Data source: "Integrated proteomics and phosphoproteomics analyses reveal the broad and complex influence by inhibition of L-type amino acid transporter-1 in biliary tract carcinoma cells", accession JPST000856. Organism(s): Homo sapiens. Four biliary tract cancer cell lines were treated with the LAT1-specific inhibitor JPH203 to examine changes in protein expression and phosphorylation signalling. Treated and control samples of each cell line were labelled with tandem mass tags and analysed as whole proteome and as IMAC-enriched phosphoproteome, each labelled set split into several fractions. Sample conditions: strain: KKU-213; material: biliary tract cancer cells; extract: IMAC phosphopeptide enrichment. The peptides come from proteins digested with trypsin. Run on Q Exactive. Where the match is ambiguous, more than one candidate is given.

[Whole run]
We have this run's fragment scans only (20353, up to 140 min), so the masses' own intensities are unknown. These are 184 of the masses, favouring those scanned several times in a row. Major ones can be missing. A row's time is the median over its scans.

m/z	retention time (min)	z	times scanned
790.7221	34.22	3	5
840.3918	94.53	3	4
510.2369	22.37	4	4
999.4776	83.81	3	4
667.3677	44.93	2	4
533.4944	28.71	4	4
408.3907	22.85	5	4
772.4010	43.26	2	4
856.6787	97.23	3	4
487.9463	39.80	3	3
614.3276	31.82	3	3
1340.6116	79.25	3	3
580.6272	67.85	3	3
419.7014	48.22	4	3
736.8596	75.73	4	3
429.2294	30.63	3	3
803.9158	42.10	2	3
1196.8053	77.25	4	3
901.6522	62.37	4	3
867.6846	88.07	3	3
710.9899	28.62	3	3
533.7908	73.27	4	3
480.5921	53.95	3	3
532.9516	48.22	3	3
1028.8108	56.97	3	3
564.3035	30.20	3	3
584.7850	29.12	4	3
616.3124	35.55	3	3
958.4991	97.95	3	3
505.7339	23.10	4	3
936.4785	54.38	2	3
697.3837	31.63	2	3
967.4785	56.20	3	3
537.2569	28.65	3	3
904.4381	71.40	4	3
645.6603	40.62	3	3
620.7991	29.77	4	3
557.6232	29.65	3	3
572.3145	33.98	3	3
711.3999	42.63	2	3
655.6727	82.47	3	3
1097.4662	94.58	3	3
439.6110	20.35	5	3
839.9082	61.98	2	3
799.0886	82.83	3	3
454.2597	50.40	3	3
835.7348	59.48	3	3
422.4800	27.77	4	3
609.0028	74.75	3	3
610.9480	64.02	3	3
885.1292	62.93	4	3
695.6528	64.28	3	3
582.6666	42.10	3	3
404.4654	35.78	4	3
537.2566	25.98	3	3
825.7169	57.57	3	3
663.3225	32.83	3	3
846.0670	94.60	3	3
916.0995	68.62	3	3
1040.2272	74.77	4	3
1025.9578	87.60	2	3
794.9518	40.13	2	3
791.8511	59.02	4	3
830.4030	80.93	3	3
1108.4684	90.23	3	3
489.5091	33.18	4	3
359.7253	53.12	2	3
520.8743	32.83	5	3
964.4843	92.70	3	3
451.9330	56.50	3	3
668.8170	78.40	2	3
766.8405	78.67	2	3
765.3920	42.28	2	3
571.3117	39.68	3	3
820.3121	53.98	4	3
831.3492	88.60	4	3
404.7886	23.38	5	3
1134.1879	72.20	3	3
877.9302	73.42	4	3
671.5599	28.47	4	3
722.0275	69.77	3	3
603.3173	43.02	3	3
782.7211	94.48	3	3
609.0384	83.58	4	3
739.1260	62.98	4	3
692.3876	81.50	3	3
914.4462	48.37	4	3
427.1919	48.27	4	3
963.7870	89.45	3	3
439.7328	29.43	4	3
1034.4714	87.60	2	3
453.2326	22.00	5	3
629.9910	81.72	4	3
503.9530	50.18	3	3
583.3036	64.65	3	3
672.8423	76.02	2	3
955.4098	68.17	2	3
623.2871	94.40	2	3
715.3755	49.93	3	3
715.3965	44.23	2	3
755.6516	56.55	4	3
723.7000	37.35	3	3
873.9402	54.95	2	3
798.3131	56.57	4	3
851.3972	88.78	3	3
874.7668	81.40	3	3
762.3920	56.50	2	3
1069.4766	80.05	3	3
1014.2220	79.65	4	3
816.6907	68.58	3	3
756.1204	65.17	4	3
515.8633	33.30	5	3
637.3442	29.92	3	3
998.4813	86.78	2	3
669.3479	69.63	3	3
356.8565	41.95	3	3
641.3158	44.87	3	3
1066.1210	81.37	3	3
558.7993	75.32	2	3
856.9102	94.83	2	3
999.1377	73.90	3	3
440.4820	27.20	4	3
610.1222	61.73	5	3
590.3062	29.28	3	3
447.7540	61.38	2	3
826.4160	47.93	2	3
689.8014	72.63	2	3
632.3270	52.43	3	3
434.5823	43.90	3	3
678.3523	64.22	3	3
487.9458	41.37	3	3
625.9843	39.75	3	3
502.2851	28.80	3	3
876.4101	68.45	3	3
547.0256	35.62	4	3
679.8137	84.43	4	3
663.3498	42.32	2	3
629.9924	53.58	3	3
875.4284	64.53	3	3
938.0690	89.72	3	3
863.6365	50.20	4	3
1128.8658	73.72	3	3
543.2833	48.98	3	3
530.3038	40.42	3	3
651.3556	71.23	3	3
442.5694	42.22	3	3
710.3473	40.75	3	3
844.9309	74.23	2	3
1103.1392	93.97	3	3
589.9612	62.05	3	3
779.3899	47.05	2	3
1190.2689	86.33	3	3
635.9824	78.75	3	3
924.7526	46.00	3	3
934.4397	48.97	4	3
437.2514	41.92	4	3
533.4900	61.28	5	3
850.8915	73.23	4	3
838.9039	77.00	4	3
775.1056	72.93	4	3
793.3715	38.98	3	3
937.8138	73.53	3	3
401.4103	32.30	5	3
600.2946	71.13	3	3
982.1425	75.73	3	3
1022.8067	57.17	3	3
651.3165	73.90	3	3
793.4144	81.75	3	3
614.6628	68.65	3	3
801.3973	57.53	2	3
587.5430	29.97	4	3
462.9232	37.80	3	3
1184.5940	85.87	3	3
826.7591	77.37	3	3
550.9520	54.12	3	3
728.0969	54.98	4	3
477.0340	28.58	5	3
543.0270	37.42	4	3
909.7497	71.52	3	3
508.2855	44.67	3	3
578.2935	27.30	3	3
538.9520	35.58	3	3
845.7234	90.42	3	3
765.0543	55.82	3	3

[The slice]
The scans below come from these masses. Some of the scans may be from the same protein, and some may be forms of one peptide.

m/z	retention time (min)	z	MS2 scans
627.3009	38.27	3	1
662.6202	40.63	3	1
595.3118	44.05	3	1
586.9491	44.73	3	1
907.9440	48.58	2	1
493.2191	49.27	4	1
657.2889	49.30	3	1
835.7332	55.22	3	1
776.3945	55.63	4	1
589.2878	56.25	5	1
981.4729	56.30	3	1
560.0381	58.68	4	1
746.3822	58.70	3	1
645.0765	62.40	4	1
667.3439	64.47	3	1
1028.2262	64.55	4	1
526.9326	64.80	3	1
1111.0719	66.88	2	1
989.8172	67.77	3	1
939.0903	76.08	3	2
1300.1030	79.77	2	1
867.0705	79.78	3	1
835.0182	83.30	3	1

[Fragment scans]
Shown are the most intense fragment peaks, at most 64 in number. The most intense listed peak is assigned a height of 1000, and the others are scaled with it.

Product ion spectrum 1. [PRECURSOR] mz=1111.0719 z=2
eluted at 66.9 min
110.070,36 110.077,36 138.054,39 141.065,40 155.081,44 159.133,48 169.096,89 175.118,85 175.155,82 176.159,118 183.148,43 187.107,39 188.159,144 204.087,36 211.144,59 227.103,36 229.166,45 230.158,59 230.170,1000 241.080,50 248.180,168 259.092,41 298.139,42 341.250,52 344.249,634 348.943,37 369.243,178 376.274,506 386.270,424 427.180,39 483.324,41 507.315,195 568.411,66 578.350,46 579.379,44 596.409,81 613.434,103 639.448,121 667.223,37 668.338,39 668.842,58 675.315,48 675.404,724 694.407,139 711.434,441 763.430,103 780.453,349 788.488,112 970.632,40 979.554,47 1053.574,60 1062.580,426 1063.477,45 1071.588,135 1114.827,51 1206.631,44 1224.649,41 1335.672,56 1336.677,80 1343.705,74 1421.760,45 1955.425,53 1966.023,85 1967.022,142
Top candidate: (+229.16)-RPLDS(+79.97)PEAEELPAMK(+229.16) (99%)
Ion assignments:
- 169.096: int(PA)
- 183.148: int(PL-CO)
- 211.144: int(PL)
- 227.103: int(PE)
- 230.170: cleaved tag
- 241.080: int(EE-H2O)
- 259.092: int(EE)
- 298.139: int(PEA)
- 376.274: y1
- 386.270: b1
- 427.180: int(PEAE)
- 483.324: b2
- 507.315: y2
- 568.411: a3
- 578.350: y3
- 579.379: b3-NH3
- 596.409: b3
- 668.338: b10-H3PO4^2+
- 668.842: b10-H3PO4^2+ isotope
- 675.404: y4
- 694.407: b4-NH3
- 711.434: b4
- 780.453: b5-H3PO4
- 788.488: y5
- 1206.631: b9-H3PO4
- 1335.672: b10-H3PO4
- 1336.677: b10-H3PO4 isotope
- 1343.705: y10

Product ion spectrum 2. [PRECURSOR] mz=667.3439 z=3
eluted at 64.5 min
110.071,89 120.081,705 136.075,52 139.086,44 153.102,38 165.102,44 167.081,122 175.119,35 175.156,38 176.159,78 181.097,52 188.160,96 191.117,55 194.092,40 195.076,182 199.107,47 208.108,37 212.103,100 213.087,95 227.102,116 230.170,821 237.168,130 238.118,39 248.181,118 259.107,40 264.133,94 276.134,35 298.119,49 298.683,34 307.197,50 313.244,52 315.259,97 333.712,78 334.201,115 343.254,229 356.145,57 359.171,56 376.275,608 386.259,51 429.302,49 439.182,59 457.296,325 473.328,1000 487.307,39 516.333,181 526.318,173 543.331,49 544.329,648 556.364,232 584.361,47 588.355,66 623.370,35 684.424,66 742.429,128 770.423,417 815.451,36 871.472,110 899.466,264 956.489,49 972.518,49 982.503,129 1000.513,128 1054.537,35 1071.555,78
Top candidate: (+229.16)-LNSPEETAFQT(+79.97)PK(+229.16) (98%)
Ion assignments:
- 120.081: imm F
- 199.107: int(PE-CO)
- 227.102: int(PE)
- 230.170: cleaved tag
- 237.168: y2^2+
- 276.134: int(FQ)
- 315.259: a1
- 343.254: b1
- 356.145: int(PEE)
- 376.275: y1
- 429.302: a2
- 457.296: b2
- 473.328: y2
- 516.333: a3
- 526.318: b3-H2O
- 544.329: b3
- 556.364: y3-H3PO4
- 623.370: b4-H2O
- 684.424: y4-H3PO4
- 742.429: a5
- 770.423: b5
- 871.472: a6
- 899.466: b6
- 972.518: a7
- 982.503: b7-H2O
- 1000.513: b7
- 1071.555: b8

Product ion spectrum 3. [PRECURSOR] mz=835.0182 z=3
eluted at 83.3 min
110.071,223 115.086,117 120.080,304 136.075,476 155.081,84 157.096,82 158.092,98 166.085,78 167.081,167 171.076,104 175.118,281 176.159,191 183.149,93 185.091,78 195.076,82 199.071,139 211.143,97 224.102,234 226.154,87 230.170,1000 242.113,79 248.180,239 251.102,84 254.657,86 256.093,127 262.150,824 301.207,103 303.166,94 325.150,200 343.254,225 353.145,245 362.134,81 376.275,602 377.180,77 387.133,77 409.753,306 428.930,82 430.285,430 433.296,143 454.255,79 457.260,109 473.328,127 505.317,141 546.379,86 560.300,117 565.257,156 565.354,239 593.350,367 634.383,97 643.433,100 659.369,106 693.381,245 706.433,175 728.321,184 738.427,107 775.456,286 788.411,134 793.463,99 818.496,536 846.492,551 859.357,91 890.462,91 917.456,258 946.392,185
Top candidate: (+229.16)-LSYLS(+79.97)APGS(+79.97)EYSMYSTDSR (45%); else (+229.16)-LSYLS(+79.97)APGSEY(+79.97)SMYSTDSR (30%); else (+229.16)-LSYLSAPGS(+79.97)EY(+79.97)SMYSTDSR (20%)
Ion assignments for the first candidate:
- 136.075: imm Y
- 158.092: y1-NH3
- 175.118: y1
- 230.170: cleaved tag
- 262.150: y2
- 343.254: b1
- 377.180: y3
- 430.285: b2
- 565.257: y5
- 565.354: a3
- 593.350: b3
- 706.433: b4
- 728.321: y6
- 775.456: b5-H3PO4
- 846.492: b6-H3PO4
- 859.357: y7
- 946.392: y8

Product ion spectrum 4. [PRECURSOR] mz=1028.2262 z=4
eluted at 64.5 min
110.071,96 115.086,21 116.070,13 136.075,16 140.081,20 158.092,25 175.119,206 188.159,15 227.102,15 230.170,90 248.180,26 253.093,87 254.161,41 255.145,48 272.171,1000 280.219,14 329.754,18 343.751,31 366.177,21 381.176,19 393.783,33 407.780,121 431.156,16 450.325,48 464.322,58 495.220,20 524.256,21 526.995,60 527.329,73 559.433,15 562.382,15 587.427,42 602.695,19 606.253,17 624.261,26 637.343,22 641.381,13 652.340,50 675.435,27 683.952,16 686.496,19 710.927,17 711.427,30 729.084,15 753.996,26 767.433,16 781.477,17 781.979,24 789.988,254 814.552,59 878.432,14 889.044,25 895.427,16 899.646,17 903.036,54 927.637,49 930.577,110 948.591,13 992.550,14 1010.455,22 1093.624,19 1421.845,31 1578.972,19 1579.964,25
Top candidate: (+229.16)-K(+229.16)VQIPVSRPDPEPVS(+79.97)DNEEDS(+79.97)YDEEIHDPR (40%); else (+229.16)-K(+229.16)VQIPVSRPDPEPVS(+79.97)DNEEDSY(+79.97)DEEIHDPR (30%); else (+229.16)-K(+229.16)VQIPVSRPDPEPVSDNEEDS(+79.97)Y(+79.97)DEEIHDPR (20%)
Ion assignments for the first candidate:
- 110.071: imm H
- 136.075: imm Y
- 158.092: y1-NH3
- 175.119: y1
- 227.102: int(PE)
- 230.170: cleaved tag
- 253.093: int(HD)
- 254.161: y2-H2O
- 255.145: y2-NH3
- 272.171: y2
- 343.751: b2^2+
- 366.177: int(IHD)
- 407.780: b3^2+
- 464.322: b4^2+
- 495.220: int(EIHD)
- 524.256: y4
- 526.995: b10^3+
- 527.329: b10^3+ isotope
- 559.433: a1
- 562.382: b6^2+
- 587.427: b1
- 637.343: y5
- 652.340: int(PVSRPD)
- 675.435: b8-NH3^2+
- 683.952: b8^2+
- 686.496: b2
- 781.477: b10-NH3^2+
- 781.979: b10-NH3^2+ isotope
- 789.988: b10^2+
- 814.552: b3
- 895.427: y7
- 899.646: a4
- 903.036: b12^2+
- 927.637: b4
- 1010.455: y8
- 1578.972: b10
- 1579.964: b10 isotope

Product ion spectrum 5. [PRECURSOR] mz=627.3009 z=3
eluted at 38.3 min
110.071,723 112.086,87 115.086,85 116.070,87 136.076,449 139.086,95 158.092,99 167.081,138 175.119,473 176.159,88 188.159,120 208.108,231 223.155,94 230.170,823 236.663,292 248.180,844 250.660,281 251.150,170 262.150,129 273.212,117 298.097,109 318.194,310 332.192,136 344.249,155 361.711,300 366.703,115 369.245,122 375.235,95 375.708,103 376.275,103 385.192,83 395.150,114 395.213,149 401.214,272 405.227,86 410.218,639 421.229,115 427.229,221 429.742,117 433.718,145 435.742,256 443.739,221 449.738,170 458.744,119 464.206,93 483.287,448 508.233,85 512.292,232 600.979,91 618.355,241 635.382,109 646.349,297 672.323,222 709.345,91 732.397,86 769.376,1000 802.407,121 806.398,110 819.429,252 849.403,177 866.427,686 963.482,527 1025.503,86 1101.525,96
Top candidate: (+229.16)-RNYSS(+79.97)PPPC(+57.02)HLSR (80%); else (+229.16)-RNYS(+79.97)SPPPC(+57.02)HLSR (15%)
Ion assignments for the first candidate:
- 110.071: imm H
- 112.086: imm R-NH3
- 136.076: imm Y
- 158.092: y1-NH3
- 175.119: y1
- 223.155: int(HL-CO)
- 230.170: cleaved tag
- 250.660: b2^2+
- 251.150: int(HL)
- 262.150: y2
- 298.097: int(C(+57.02)H)
- 332.192: b3^2+
- 366.703: b4-H2O^2+
- 375.235: y3
- 375.708: b4^2+
- 385.192: y6^2+
- 395.150: int(PC(+57.02)H)
- 410.218: b5-H3PO4^2+
- 433.718: y7^2+
- 458.744: b6-H3PO4^2+
- 483.287: b2-NH3
- 508.233: int(PC(+57.02)HL)
- 512.292: y4
- 635.382: a3
- 646.349: b3-NH3
- 672.323: y5
- 732.397: b4-H2O
- 769.376: y6
- 819.429: b5-H3PO4
- 849.403: y7-NH3
- 866.427: y7
- 963.482: y8

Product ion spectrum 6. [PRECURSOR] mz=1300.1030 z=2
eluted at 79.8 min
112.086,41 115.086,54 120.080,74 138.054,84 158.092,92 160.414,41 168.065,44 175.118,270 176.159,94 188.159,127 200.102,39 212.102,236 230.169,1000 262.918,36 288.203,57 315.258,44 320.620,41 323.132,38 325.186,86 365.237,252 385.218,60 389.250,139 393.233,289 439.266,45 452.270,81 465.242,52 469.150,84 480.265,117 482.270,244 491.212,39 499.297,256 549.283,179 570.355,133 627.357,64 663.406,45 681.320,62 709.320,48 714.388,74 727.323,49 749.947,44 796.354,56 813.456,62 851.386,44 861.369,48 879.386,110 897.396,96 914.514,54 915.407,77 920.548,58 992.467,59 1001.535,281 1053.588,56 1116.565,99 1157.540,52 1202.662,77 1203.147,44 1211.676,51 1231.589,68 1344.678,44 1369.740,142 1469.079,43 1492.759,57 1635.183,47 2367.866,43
Top candidate: (+229.16)-YSSC(+57.02)S(+79.97)TIFLDDSTVSQPNLR (60%); else (+229.16)-YSSC(+57.02)ST(+79.97)IFLDDSTVSQPNLR (25%); else (+229.16)-YSS(+79.97)C(+57.02)STIFLDDSTVSQPNLR (10%)
Ion assignments for the first candidate:
- 112.086: imm R-NH3
- 120.080: imm F
- 158.092: y1-NH3
- 175.118: y1
- 212.102: int(PN)
- 230.169: cleaved tag
- 288.203: y2
- 325.186: int(PNL)
- 365.237: a1
- 385.218: y3-NH3
- 393.233: b1
- 452.270: a2
- 480.265: b2
- 482.270: y4-NH3
- 491.212: int(FLDD)
- 499.297: y4
- 549.283: b3-H2O
- 627.357: y5
- 709.320: b4-H2O
- 714.388: y6
- 727.323: b4
- 796.354: b5-H3PO4
- 813.456: y7
- 897.396: b6-H3PO4
- 1001.535: y9
- 1116.565: y10
- 1157.540: b8-H3PO4
- 1231.589: y11
- 1344.678: y12

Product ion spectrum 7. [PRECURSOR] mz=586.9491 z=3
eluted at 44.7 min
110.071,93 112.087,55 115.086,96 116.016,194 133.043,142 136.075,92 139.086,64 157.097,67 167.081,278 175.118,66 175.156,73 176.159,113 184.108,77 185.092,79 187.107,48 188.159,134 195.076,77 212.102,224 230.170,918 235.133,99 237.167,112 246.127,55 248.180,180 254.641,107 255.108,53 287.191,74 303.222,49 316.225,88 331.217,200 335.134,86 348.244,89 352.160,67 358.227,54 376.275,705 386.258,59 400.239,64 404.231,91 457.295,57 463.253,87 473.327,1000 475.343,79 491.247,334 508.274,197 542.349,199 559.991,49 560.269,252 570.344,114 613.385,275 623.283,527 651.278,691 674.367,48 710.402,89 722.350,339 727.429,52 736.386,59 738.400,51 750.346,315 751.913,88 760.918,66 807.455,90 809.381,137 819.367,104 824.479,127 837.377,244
Top candidate: (+229.16)-TC(+57.02)C(+57.02)VSPNAS(+79.97)PK(+229.16) (99%)
Ion assignments:
- 133.043: imm C(cam)
- 157.097: int(SP-CO)
- 167.081: int(SP-H2O)
- 184.108: int(PN-CO)
- 185.092: int(SP)
- 187.107: int(VS)
- 212.102: int(PN)
- 230.170: cleaved tag
- 237.167: y2^2+
- 303.222: a1
- 331.217: b1
- 376.275: y1
- 463.253: a2
- 473.327: y2
- 491.247: b2
- 542.349: y3-H3PO4
- 613.385: y4-H3PO4
- 623.283: a3
- 651.278: b3
- 722.350: a4
- 727.429: y5-H3PO4
- 750.346: b4
- 809.381: a5
- 819.367: b5-H2O
- 824.479: y6-H3PO4
- 837.377: b5

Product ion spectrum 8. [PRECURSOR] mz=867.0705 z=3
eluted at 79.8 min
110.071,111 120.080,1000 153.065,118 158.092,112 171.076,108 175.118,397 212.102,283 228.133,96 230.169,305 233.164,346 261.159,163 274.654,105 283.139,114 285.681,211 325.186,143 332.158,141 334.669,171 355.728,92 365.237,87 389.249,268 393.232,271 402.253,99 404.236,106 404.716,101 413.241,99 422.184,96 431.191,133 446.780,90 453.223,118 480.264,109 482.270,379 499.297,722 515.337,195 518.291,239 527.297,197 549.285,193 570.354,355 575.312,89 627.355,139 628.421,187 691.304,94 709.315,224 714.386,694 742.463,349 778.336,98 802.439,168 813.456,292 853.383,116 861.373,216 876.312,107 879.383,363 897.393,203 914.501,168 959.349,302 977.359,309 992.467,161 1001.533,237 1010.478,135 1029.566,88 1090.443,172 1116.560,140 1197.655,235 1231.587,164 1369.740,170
Top candidate: (+229.16)-YSS(+79.97)C(+57.02)STIFLDDSTVSQPNLR (95%)
Ion assignments:
- 120.080: imm F
- 158.092: y1-NH3
- 175.118: y1
- 212.102: int(PN)
- 228.133: int(NL)
- 230.169: cleaved tag
- 233.164: int(IF-CO)
- 261.159: int(IF)
- 325.186: int(PNL)
- 365.237: a1
- 393.232: b1
- 480.264: b2
- 482.270: y4-NH3
- 499.297: y4
- 549.285: b3-H3PO4
- 627.355: y5
- 709.315: b4-H3PO4
- 714.386: y6
- 813.456: y7
- 876.312: b5-H2O
- 897.393: b6-H3PO4
- 914.501: y8
- 977.359: b6-H2O
- 1001.533: y9
- 1010.478: b7-H3PO4
- 1090.443: b7-H2O
- 1116.560: y10
- 1231.587: y11

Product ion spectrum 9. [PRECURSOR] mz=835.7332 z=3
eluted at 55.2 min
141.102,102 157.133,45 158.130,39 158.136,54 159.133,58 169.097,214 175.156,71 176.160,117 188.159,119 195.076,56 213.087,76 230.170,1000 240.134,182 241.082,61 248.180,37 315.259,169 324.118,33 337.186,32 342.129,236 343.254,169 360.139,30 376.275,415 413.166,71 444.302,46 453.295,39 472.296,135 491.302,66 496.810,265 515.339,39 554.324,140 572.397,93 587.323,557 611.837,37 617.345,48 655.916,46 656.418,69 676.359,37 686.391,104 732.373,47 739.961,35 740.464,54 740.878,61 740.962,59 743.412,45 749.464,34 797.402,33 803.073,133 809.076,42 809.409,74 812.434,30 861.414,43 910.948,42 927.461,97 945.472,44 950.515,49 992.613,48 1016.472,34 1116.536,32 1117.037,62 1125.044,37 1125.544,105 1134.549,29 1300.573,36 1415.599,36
Top candidate: (+229.16)-IEDVGS(+79.97)DEEDDSGK(+229.16)DK(+229.16) (99%)
Ion assignments:
- 230.170: cleaved tag
- 315.259: a1
- 343.254: b1
- 376.275: y1
- 444.302: a2
- 453.295: y4^2+
- 472.296: b2
- 491.302: y2
- 496.810: y5^2+
- 554.324: y6^2+
- 587.323: b3
- 611.837: y7^2+
- 617.345: int(DSGK(+229.16))
- 676.359: y8^2+
- 686.391: b4
- 732.373: y9-NH3^2+
- 740.878: y9^2+
- 743.412: b5
- 803.073: precursor-H3PO4^3+
- 812.434: b6-H3PO4
- 861.414: y12-H3PO4^2+
- 910.948: y13-H3PO4^2+
- 927.461: b7-H3PO4
- 992.613: y5
- 1016.472: b15-H3PO4^2+
- 1300.573: b10-H3PO4
- 1415.599: b11-H3PO4

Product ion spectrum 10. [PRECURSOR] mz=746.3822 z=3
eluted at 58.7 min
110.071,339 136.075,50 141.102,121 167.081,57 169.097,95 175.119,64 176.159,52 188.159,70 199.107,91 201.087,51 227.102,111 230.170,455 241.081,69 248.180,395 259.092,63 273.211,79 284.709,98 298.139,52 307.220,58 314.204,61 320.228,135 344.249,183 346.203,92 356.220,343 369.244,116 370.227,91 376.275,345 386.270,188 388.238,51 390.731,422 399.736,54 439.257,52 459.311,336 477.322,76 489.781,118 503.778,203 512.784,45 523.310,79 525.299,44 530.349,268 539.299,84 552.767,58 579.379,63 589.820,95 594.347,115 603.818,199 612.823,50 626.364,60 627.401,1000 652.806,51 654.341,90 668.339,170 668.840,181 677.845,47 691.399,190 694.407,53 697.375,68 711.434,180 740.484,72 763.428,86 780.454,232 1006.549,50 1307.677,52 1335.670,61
Compared with scan 1, this peptide measures about 16.00 Da heavier. The peaks in common include that scan's b1, b4 and y1. Shifted by that mass: that scan's y2 to 523.310, y3 to 594.347, y4 to 691.399.
Top candidate: (+229.16)-RPLDS(+79.97)PEAEELPAM(+15.99)K(+229.16) (99%)
Ion assignments:
- 230.170: cleaved tag
- 298.139: int(PEA)
- 314.204: y4-CH4SO^2+
- 346.203: y4^2+
- 356.220: b4^2+
- 376.275: y1
- 386.270: b1
- 390.731: b5-H3PO4^2+
- 439.257: b6-H3PO4^2+
- 459.311: y2-CH4SO
- 503.778: b7-H3PO4^2+
- 523.310: y2
- 530.349: y3-CH4SO
- 539.299: b8-H3PO4^2+
- 552.767: b7^2+
- 579.379: b3-NH3
- 594.347: y3
- 603.818: b9-H3PO4^2+
- 627.401: y4-CH4SO
- 652.806: b9^2+
- 668.339: b10-H3PO4^2+
- 668.840: b10-H3PO4^2+ isotope
- 691.399: y4
- 694.407: b4-NH3
- 711.434: b4
- 740.484: y5-CH4SO
- 780.454: b5-H3PO4
- 1006.549: b7-H3PO4
- 1335.670: b10-H3PO4

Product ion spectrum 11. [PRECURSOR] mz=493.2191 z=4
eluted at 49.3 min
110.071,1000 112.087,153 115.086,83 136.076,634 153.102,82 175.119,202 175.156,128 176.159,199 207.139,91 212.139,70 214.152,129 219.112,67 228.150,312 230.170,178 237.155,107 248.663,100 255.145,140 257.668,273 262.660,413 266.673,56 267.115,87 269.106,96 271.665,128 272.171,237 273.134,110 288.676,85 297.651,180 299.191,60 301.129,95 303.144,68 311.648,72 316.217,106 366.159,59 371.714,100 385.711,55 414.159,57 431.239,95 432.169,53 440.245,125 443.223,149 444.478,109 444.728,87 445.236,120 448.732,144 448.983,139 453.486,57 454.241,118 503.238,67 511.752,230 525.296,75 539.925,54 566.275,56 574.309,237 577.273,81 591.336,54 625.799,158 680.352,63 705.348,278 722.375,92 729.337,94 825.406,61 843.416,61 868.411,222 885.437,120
Top candidate: (+229.16)-S(+79.97)RS(+79.97)PMHYMYRPR (99%)
Ion assignments:
- 110.071: imm H
- 112.087: imm R-NH3
- 136.076: imm Y
- 175.119: y1
- 228.150: b2-H3PO4^2+
- 230.170: cleaved tag
- 255.145: y2-NH3
- 269.106: int(MH)
- 272.171: y2
- 273.134: int(HY-CO)
- 301.129: int(HY)
- 311.648: b3-H3PO4^2+
- 366.159: int(PMH)
- 432.169: int(MHY)
- 443.223: y6^2+
- 503.238: y7-NH3^2+
- 511.752: y7^2+
- 574.309: y4-NH3
- 577.273: y8^2+
- 591.336: y4
- 625.799: y9^2+
- 705.348: y5-NH3
- 722.375: y5
- 868.411: y6-NH3
- 885.437: y6

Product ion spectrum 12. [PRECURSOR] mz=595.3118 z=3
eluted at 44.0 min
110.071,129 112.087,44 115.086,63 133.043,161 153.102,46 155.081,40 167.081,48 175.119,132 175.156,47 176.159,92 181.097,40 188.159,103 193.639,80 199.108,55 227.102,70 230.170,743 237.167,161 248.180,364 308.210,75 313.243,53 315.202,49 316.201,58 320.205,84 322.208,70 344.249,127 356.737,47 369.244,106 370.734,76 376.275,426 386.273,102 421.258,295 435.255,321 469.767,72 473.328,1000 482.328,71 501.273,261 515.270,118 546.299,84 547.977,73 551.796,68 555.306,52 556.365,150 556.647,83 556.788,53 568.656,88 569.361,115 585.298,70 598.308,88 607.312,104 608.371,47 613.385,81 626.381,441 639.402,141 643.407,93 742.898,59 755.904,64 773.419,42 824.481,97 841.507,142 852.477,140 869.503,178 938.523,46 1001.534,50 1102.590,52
Top candidate: (+229.16)-RISGPEC(+57.02)TT(+79.97)PK(+229.16) (85%); else (+229.16)-RISGPEC(+57.02)T(+79.97)TPK(+229.16) (15%)
Ion assignments for the first candidate:
- 112.087: imm R-NH3
- 133.043: imm C(cam)
- 155.081: int(GP)
- 193.639: b1^2+
- 199.108: int(PE-CO)
- 227.102: int(PE)
- 230.170: cleaved tag
- 237.167: y2^2+
- 322.208: b4^2+
- 370.734: b5^2+
- 376.275: y1
- 386.273: b1
- 435.255: b6^2+
- 473.328: y2
- 482.328: b2-NH3
- 515.270: b7^2+
- 556.365: y3-H3PO4
- 556.788: b8-H2O^2+
- 569.361: b3-NH3
- 607.312: b9-H3PO4^2+
- 626.381: b4-NH3
- 643.407: b4
- 841.507: a6
- 852.477: b6-NH3
- 869.503: b6

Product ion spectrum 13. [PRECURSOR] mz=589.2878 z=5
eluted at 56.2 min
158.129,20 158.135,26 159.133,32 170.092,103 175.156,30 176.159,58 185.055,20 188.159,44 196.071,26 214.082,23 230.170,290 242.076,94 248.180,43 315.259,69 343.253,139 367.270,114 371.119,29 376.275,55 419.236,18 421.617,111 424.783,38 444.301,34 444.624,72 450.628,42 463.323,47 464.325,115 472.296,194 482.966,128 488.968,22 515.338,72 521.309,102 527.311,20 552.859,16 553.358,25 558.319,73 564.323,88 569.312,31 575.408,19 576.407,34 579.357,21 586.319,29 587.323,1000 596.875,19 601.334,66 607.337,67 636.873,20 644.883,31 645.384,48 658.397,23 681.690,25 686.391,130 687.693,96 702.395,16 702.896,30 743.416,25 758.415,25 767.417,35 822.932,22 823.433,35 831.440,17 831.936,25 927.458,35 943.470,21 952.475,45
Compared with scan 9, this peptide measures about 437.22 Da heavier. The peaks in common include scan 9's b1, b2, b3, b4, b5 and y1.
Top candidate: (+229.16)-IEDVGS(+79.97)DEEDDS(+79.97)GK(+229.16)DK(+229.16)K(+229.16) (99%)
Ion assignments:
- 230.170: cleaved tag
- 315.259: a1
- 343.253: b1
- 367.270: y2^2+
- 376.275: y1
- 421.617: y5^3+
- 424.783: y3^2+
- 444.301: a2
- 472.296: b2
- 569.312: b3-H2O
- 587.323: b3
- 658.397: a4
- 686.391: b4
- 743.416: b5
- 927.458: b7-H3PO4

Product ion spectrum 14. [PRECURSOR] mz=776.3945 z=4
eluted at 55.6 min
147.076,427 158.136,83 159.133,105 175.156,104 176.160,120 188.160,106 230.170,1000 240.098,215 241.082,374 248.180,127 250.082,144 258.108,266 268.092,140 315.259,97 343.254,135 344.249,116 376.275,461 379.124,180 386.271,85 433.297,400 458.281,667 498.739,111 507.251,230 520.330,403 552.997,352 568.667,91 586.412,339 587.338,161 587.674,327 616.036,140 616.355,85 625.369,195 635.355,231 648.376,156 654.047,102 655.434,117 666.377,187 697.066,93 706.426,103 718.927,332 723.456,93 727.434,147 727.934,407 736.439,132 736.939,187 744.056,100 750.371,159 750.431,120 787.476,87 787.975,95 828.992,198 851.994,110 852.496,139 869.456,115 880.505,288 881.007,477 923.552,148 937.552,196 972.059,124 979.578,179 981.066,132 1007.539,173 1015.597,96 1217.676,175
Top candidate: (+229.16)-EEK(+229.16)PK(+229.16)IEDVGS(+79.97)DEEDDSGK(+229.16) (90%)
Ion assignments:
- 230.170: cleaved tag
- 376.275: y1
- 433.297: y2
- 520.330: y3
- 552.997: b8^3+
- 635.355: y4
- 828.992: b8^2+

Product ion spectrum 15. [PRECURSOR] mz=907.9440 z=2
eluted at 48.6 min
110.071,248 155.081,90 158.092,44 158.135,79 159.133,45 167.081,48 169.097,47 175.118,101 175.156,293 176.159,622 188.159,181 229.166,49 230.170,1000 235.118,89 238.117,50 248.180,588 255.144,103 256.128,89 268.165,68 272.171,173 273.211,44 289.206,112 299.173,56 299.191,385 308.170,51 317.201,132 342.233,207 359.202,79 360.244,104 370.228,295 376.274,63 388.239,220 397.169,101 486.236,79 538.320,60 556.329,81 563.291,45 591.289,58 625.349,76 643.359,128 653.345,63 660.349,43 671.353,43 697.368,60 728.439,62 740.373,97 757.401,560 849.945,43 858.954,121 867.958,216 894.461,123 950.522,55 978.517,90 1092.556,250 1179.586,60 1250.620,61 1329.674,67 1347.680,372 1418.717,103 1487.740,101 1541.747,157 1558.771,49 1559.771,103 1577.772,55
Top candidate: (+229.16)-S(+79.97)APASPTHPGLMSPR (98%)
Ion assignments:
- 110.071: imm H
- 158.092: y1-NH3
- 175.118: y1
- 230.170: cleaved tag
- 238.117: int(PAS-H2O)
- 255.144: y2-NH3
- 256.128: int(PAS)
- 268.165: int(PGL)
- 272.171: y2
- 359.202: y3
- 370.228: b2-H3PO4
- 397.169: b1
- 486.236: int(PGLMS)
- 538.320: b4-H3PO4
- 591.289: int(PASPTH)
- 625.349: b5-H3PO4
- 660.349: y6
- 740.373: y7-NH3
- 757.401: y7
- 858.954: precursor-H3PO4^2+
- 894.461: y8
- 1092.556: y10
- 1179.586: y11
- 1250.620: y12
- 1329.674: y13-H2O
- 1347.680: y13
- 1418.717: y14

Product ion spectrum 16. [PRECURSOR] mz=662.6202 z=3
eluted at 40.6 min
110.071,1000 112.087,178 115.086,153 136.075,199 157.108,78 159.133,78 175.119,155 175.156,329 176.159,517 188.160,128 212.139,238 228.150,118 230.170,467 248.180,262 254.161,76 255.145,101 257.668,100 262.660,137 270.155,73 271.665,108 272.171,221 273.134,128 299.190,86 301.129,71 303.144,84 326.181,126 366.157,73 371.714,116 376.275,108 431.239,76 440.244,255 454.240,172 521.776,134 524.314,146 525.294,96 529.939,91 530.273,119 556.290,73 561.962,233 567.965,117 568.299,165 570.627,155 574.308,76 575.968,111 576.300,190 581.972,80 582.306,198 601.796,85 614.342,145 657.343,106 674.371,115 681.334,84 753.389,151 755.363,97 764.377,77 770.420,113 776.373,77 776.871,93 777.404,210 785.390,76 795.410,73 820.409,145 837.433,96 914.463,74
Top candidate: (+229.16)-S(+79.97)RSPMHY(+79.97)M(+15.99)YRPR (70%); else (+229.16)-S(+79.97)RSPMHYM(+15.99)Y(+79.97)RPR (10%); else (+229.16)-SRS(+79.97)PMHY(+79.97)M(+15.99)YRPR (10%); else (+229.16)-S(+79.97)RS(+79.97)PMHYM(+15.99)YRPR (5%)
Ion assignments for the first candidate:
- 110.071: imm H
- 112.087: imm R-NH3
- 136.075: imm Y
- 157.108: y1-H2O
- 175.119: y1
- 228.150: b2-H3PO4^2+
- 230.170: cleaved tag
- 254.161: y2-H2O
- 255.145: y2-NH3
- 271.665: b3-H3PO4^2+
- 272.171: y2
- 366.157: int(PMH)
- 454.240: b6-H3PO4^2+
- 574.308: y4-NH3
- 674.371: y5-CH4SO
- 770.420: b5-H3PO4

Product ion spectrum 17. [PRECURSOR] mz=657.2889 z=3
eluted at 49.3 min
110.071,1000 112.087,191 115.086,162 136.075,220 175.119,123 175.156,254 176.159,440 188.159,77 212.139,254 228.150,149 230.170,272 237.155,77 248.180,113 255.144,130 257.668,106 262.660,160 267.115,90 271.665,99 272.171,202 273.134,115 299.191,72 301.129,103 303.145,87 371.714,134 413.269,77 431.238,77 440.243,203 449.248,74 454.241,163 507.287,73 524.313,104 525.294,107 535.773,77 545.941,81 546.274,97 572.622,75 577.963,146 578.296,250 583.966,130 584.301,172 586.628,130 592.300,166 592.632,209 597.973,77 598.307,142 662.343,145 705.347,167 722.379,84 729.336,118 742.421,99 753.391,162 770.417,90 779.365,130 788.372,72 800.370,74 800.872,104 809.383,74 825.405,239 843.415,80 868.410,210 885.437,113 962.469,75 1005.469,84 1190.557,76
Same neutral mass as scan 11, at another charge and at about the same time. Recurring here: that scan's y1, y2, y5 and y6.
Top candidate: (+229.16)-S(+79.97)RS(+79.97)PMHYMYRPR (70%); else (+229.16)-S(+79.97)RSPMHY(+79.97)MYRPR (10%); else (+229.16)-SRS(+79.97)PMHY(+79.97)MYRPR (5%)
Ion assignments for the first candidate:
- 110.071: imm H
- 112.087: imm R-NH3
- 136.075: imm Y
- 175.119: y1
- 228.150: b2-H3PO4^2+
- 230.170: cleaved tag
- 255.144: y2-NH3
- 272.171: y2
- 705.347: y5-NH3
- 722.379: y5
- 800.872: b10-H3PO4^2+
- 868.410: y6-NH3
- 885.437: y6
- 1005.469: y7-NH3

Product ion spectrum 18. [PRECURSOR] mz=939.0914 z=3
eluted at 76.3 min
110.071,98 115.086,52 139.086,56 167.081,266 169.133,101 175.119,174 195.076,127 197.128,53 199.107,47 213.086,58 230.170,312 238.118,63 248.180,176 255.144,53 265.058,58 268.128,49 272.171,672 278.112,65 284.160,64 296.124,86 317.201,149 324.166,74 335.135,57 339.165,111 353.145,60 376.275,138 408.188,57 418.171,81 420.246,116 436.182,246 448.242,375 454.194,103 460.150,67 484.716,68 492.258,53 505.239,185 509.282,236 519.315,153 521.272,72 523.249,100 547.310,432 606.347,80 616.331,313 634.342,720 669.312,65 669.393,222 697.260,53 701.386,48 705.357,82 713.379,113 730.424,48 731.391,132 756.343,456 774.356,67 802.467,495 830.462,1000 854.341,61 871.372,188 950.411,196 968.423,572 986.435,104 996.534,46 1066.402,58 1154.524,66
Top candidate: (+229.16)-SMVSPVPS(+79.97)PTGT(+79.97)ISVPNSC(+57.02)PASPR at M+1 (30%); else (+229.16)-SMVSPVPS(+79.97)PT(+79.97)GTISVPNSC(+57.02)PASPR at M+1 (25%); else (+229.16)-SMVSPVPS(+79.97)PTGTIS(+79.97)VPNSC(+57.02)PASPR at M+1 (25%)
Ion assignments for the first candidate:
- 169.133: int(PV-CO)
- 175.119: y1
- 197.128: int(PV)
- 199.107: int(PT)
- 230.170: cleaved tag
- 255.144: y2-NH3
- 265.058: int(PS(+79.97))
- 272.171: y2
- 284.160: int(VSP)
- 317.201: b1
- 420.246: a2
- 448.242: b2
- 484.716: y9-NH3^2+
- 509.282: y5-H2O
- 519.315: a3
- 547.310: b3
- 606.347: a4
- 616.331: b4-H2O
- 634.342: b4
- 669.312: y6-H2O
- 713.379: b5-H2O
- 731.391: b5
- 756.343: y7-H2O
- 774.356: y7
- 802.467: a6
- 830.462: b6
- 871.372: y8-NH3
- 968.423: y9-NH3
- 996.534: b8-H3PO4
- 1154.524: y11-NH3

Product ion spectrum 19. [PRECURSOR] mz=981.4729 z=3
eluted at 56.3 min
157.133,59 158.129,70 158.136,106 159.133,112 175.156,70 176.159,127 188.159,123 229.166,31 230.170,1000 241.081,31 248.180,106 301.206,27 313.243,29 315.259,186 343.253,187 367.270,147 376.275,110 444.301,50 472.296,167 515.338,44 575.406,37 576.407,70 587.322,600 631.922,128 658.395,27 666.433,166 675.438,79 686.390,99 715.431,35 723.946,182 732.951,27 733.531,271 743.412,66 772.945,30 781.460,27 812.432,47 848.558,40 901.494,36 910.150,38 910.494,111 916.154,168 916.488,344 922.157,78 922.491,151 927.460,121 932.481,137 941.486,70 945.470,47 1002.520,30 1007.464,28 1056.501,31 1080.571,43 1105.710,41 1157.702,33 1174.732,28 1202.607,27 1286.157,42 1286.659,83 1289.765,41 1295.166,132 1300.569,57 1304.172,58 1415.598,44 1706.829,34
The same neutral mass as scan 13, in a different charge state and at about the same time. Shared peaks include that scan's b1, b2, b3, b4, b5, y1 and y2^2+.
Top candidate: (+229.16)-IEDVGS(+79.97)DEEDDS(+79.97)GK(+229.16)DK(+229.16)K(+229.16) (99%)
Ion assignments:
- 230.170: cleaved tag
- 315.259: a1
- 343.253: b1
- 367.270: y2^2+
- 376.275: y1
- 444.301: a2
- 472.296: b2
- 587.322: b3
- 631.922: y5^2+
- 658.395: a4
- 666.433: y6-H3PO4^2+
- 686.390: b4
- 723.946: y7-H3PO4^2+
- 733.531: y2
- 743.412: b5
- 781.460: y8-H3PO4^2+
- 812.432: b6-H3PO4
- 848.558: y3
- 910.494: y10-H3PO4^2+
- 927.460: b7-H3PO4
- 1056.501: b8-H3PO4
- 1415.598: b11-H3PO4

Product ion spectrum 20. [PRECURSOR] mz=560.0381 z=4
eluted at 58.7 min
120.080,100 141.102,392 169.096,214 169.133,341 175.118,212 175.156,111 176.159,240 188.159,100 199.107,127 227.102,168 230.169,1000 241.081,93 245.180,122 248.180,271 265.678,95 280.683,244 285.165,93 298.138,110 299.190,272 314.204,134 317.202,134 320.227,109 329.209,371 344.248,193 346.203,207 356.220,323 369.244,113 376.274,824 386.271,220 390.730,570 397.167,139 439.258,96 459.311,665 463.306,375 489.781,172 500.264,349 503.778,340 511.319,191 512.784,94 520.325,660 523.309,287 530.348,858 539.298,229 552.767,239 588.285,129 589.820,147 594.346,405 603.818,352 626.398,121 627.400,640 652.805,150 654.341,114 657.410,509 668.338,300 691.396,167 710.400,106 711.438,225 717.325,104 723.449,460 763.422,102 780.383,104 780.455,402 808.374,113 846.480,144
Same neutral mass as scan 10, at another charge and at about the same time. Shared peaks include that scan's b4^2+, b7^2+, b9^2+, y1, y2, y3, y4 and y4^2+.
Top candidate: (+229.16)-RPLDS(+79.97)PEAEELPAM(+15.99)K(+229.16) (99%)
Ion assignments:
- 230.169: cleaved tag
- 298.138: int(PEA)
- 314.204: y4-CH4SO^2+
- 346.203: y4^2+
- 356.220: b4^2+
- 376.274: y1
- 386.271: b1
- 390.730: b5-H3PO4^2+
- 439.258: b6-H3PO4^2+
- 459.311: y2-CH4SO
- 503.778: b7-H3PO4^2+
- 523.309: y2
- 530.348: y3-CH4SO
- 539.298: b8-H3PO4^2+
- 552.767: b7^2+
- 588.285: b8^2+
- 594.346: y3
- 603.818: b9-H3PO4^2+
- 627.400: y4-CH4SO
- 652.805: b9^2+
- 668.338: b10-H3PO4^2+
- 691.396: y4
- 711.438: b4
- 717.325: b10^2+
- 780.455: b5-H3PO4

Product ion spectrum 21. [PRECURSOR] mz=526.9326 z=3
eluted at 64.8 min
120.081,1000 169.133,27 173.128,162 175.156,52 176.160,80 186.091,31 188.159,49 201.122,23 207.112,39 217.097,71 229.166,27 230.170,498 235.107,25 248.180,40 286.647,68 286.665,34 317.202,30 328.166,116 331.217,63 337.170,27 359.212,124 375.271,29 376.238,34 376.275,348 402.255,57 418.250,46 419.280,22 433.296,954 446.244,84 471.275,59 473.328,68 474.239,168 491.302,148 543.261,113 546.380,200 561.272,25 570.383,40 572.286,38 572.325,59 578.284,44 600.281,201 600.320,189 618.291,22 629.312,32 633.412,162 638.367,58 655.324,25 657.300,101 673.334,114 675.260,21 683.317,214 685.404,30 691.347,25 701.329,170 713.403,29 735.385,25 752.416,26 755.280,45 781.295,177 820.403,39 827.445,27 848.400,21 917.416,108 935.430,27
Top candidate: (+229.16)-EDSGT(+79.97)FSLGK(+229.16) (80%); else (+229.16)-EDS(+79.97)GTFSLGK(+229.16) (15%)
Ion assignments for the first candidate:
- 120.081: imm F
- 173.128: int(SL-CO)
- 201.122: int(SL)
- 207.112: int(FS-CO)
- 217.097: int(FS-H2O)
- 230.170: cleaved tag
- 235.107: int(FS)
- 331.217: a1
- 359.212: b1
- 376.275: y1
- 433.296: y2
- 446.244: a2
- 474.239: b2
- 543.261: b3-H2O
- 546.380: y3
- 561.272: b3
- 600.281: b4-H2O
- 618.291: b4
- 633.412: y4
- 701.329: b5-H3PO4
- 781.295: b5-H2O
- 848.400: b6-H3PO4
- 935.430: b7-H3PO4

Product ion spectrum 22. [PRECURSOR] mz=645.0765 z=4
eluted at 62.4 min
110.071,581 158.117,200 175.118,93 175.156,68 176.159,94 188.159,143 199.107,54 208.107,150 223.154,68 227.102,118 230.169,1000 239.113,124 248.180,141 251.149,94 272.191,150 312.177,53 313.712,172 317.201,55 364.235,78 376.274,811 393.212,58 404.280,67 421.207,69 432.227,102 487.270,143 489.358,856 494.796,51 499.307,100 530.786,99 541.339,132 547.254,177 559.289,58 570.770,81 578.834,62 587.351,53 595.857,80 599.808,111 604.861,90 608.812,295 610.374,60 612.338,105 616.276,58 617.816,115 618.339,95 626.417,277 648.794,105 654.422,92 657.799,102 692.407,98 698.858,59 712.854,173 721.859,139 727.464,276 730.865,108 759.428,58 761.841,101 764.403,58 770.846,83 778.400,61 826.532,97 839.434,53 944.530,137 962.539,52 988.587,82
Top candidate: (+229.16)-SDDS(+79.97)K(+229.16)SSS(+79.97)PELVTHLK(+229.16) (60%); else (+229.16)-SDDS(+79.97)K(+229.16)SS(+79.97)SPELVTHLK(+229.16) (15%); else (+229.16)-SDDS(+79.97)K(+229.16)S(+79.97)SSPELVTHLK(+229.16) (15%)
Ion assignments for the first candidate:
- 110.071: imm H
- 199.107: int(PE-CO)
- 223.154: int(HL-CO)
- 227.102: int(PE)
- 230.169: cleaved tag
- 239.113: int(TH)
- 251.149: int(HL)
- 313.712: y3^2+
- 317.201: b1
- 364.235: y4^2+
- 376.274: y1
- 432.227: b2
- 487.270: b5-H3PO4^2+
- 489.358: y2
- 530.786: b6-H3PO4^2+
- 547.254: b3
- 570.770: b6-H2O^2+
- 616.276: b4-H3PO4
- 626.417: y3
- 657.799: b8-H3PO4^2+
- 727.464: y4
- 770.846: b10-H3PO4^2+
- 826.532: y5

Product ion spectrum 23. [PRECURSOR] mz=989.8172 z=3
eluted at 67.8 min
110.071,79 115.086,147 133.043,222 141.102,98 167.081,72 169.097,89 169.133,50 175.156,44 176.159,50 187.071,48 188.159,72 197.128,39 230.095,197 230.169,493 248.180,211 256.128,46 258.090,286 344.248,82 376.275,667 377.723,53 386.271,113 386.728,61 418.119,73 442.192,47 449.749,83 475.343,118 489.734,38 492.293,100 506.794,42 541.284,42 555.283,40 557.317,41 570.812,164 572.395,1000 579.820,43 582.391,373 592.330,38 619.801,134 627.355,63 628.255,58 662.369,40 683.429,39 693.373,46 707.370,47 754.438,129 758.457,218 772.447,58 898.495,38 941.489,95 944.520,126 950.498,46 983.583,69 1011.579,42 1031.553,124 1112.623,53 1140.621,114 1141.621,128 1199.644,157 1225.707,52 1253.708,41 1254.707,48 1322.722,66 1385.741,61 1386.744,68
Top candidate: (+229.16)-RLTGDS(+79.97)GIELC(+57.02)PC(+57.02)PASGEGEPVK(+229.16) (75%); else (+229.16)-RLT(+79.97)GDSGIELC(+57.02)PC(+57.02)PASGEGEPVK(+229.16) (25%)
Ion assignments for the first candidate:
- 133.043: imm C(cam)
- 141.102: int(PA-CO)
- 169.097: int(PA)
- 169.133: int(PV-CO)
- 187.071: int(GE)
- 197.128: int(PV)
- 230.095: int(C(+57.02)P-CO)
- 230.169: cleaved tag
- 256.128: int(PAS)
- 258.090: int(C(+57.02)P)
- 376.275: y1
- 377.723: b5-H2O^2+
- 386.271: b1
- 386.728: b5^2+
- 418.119: int(C(+57.02)PC(+57.02))
- 442.192: int(PASGE)
- 449.749: b7-H3PO4^2+
- 475.343: y2
- 489.734: b7-H2O^2+
- 555.283: b8^2+
- 570.812: b9-H3PO4^2+
- 572.395: y3
- 582.391: b3-H2O
- 619.801: b9^2+
- 627.355: b10-H3PO4^2+
- 683.429: y4-H2O
- 707.370: b11-H3PO4^2+
- 754.438: b5-H2O
- 758.457: y5
- 772.447: b5
- 898.495: b7-H3PO4
- 944.520: y7
- 1011.579: b8-H3PO4
- 1031.553: y8
- 1140.621: b9-H3PO4
- 1141.621: b9-H3PO4 isotope
- 1199.644: y10
- 1253.708: b10-H3PO4
- 1254.707: b10-H3PO4 isotope

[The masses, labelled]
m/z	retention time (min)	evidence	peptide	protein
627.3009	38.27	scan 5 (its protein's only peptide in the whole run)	(+229.16)-RNYSS(+79.97)PPPC(+57.02)HLSR (site uncertain)	NFX1 (rests on one peptide)
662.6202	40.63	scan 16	(+229.16)-S(+79.97)RSPMHY(+79.97)M(+15.99)YRPR (site uncertain)	ZNF638
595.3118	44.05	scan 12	(+229.16)-RISGPEC(+57.02)TT(+79.97)PK(+229.16) (site uncertain)	TAF3
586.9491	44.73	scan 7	(+229.16)-TC(+57.02)C(+57.02)VSPNAS(+79.97)PK(+229.16)	CCNYL1
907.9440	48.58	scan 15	(+229.16)-S(+79.97)APASPTHPGLMSPR	FOXK1
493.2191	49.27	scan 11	(+229.16)-S(+79.97)RS(+79.97)PMHYMYRPR	ZNF638
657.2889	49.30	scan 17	(+229.16)-S(+79.97)RS(+79.97)PMHYMYRPR (site uncertain)	ZNF638
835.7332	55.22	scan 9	(+229.16)-IEDVGS(+79.97)DEEDDSGK(+229.16)DK(+229.16)	HSP90AB1 (or a close relative)
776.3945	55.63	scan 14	(+229.16)-EEK(+229.16)PK(+229.16)IEDVGS(+79.97)DEEDDSGK(+229.16)	HSP90AB1 (or a close relative)
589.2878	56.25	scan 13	(+229.16)-IEDVGS(+79.97)DEEDDS(+79.97)GK(+229.16)DK(+229.16)K(+229.16)	HSP90AB1 (or a close relative)
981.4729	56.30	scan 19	(+229.16)-IEDVGS(+79.97)DEEDDS(+79.97)GK(+229.16)DK(+229.16)K(+229.16)	HSP90AB1 (or a close relative)
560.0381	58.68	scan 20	(+229.16)-RPLDS(+79.97)PEAEELPAM(+15.99)K(+229.16)	TAF3
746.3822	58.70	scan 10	(+229.16)-RPLDS(+79.97)PEAEELPAM(+15.99)K(+229.16)	TAF3
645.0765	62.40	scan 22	(+229.16)-SDDS(+79.97)K(+229.16)SSS(+79.97)PELVTHLK(+229.16) (site uncertain)	ARHGAP1
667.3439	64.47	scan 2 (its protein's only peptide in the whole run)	(+229.16)-LNSPEETAFQT(+79.97)PK(+229.16)	NDC1 (rests on one peptide)
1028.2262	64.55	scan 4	(+229.16)-K(+229.16)VQIPVSRPDPEPVS(+79.97)DNEEDS(+79.97)YDEEIHDPR (site uncertain)	TJP1
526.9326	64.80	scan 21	(+229.16)-EDSGT(+79.97)FSLGK(+229.16) (site uncertain)	PRKRA
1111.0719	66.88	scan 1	(+229.16)-RPLDS(+79.97)PEAEELPAMK(+229.16)	TAF3
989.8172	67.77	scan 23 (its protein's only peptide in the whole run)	(+229.16)-RLTGDS(+79.97)GIELC(+57.02)PC(+57.02)PASGEGEPVK(+229.16) (site uncertain)	WBP1 (rests on one peptide)
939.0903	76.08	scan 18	(+229.16)-SMVSPVPS(+79.97)PTGT(+79.97)ISVPNSC(+57.02)PASPR at M+1 (only a guess)	FOXK1, if the peptide is right
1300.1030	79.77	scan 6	(+229.16)-YSSC(+57.02)S(+79.97)TIFLDDSTVSQPNLR (site uncertain)	CCNYL1
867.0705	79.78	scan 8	(+229.16)-YSS(+79.97)C(+57.02)STIFLDDSTVSQPNLR	CCNYL1
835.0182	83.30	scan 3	(+229.16)-LSYLS(+79.97)APGS(+79.97)EYSMYSTDSR (site uncertain)	TJP1

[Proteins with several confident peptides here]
- Scans 1, 10, 12 and 20: 2 peptides of Transcription initiation factor TFIID subunit 3 (TAF3, Q5VWG9). These scans cover residues 179-193 and 425-435 of its 929 residues.
- Scans 3 and 4: 2 peptides of Tight junction protein 1 (TJP1, Q07157). These scans cover residues 111-140 and 820-838 of its 1748 residues.
- Scans 6, 7 and 8: 2 peptides of Cyclin-Y-like protein 1 (CCNYL1, Q8N7R7). These scans cover residues 6-16 and 120-139 of its 359 residues.
- Scans 9, 13, 14 and 19: 3 peptides of Heat shock protein HSP 90-beta (HSP90AB1, P08238). These scans cover residues 245-266 of its 724 residues. Each could also come from a close relative.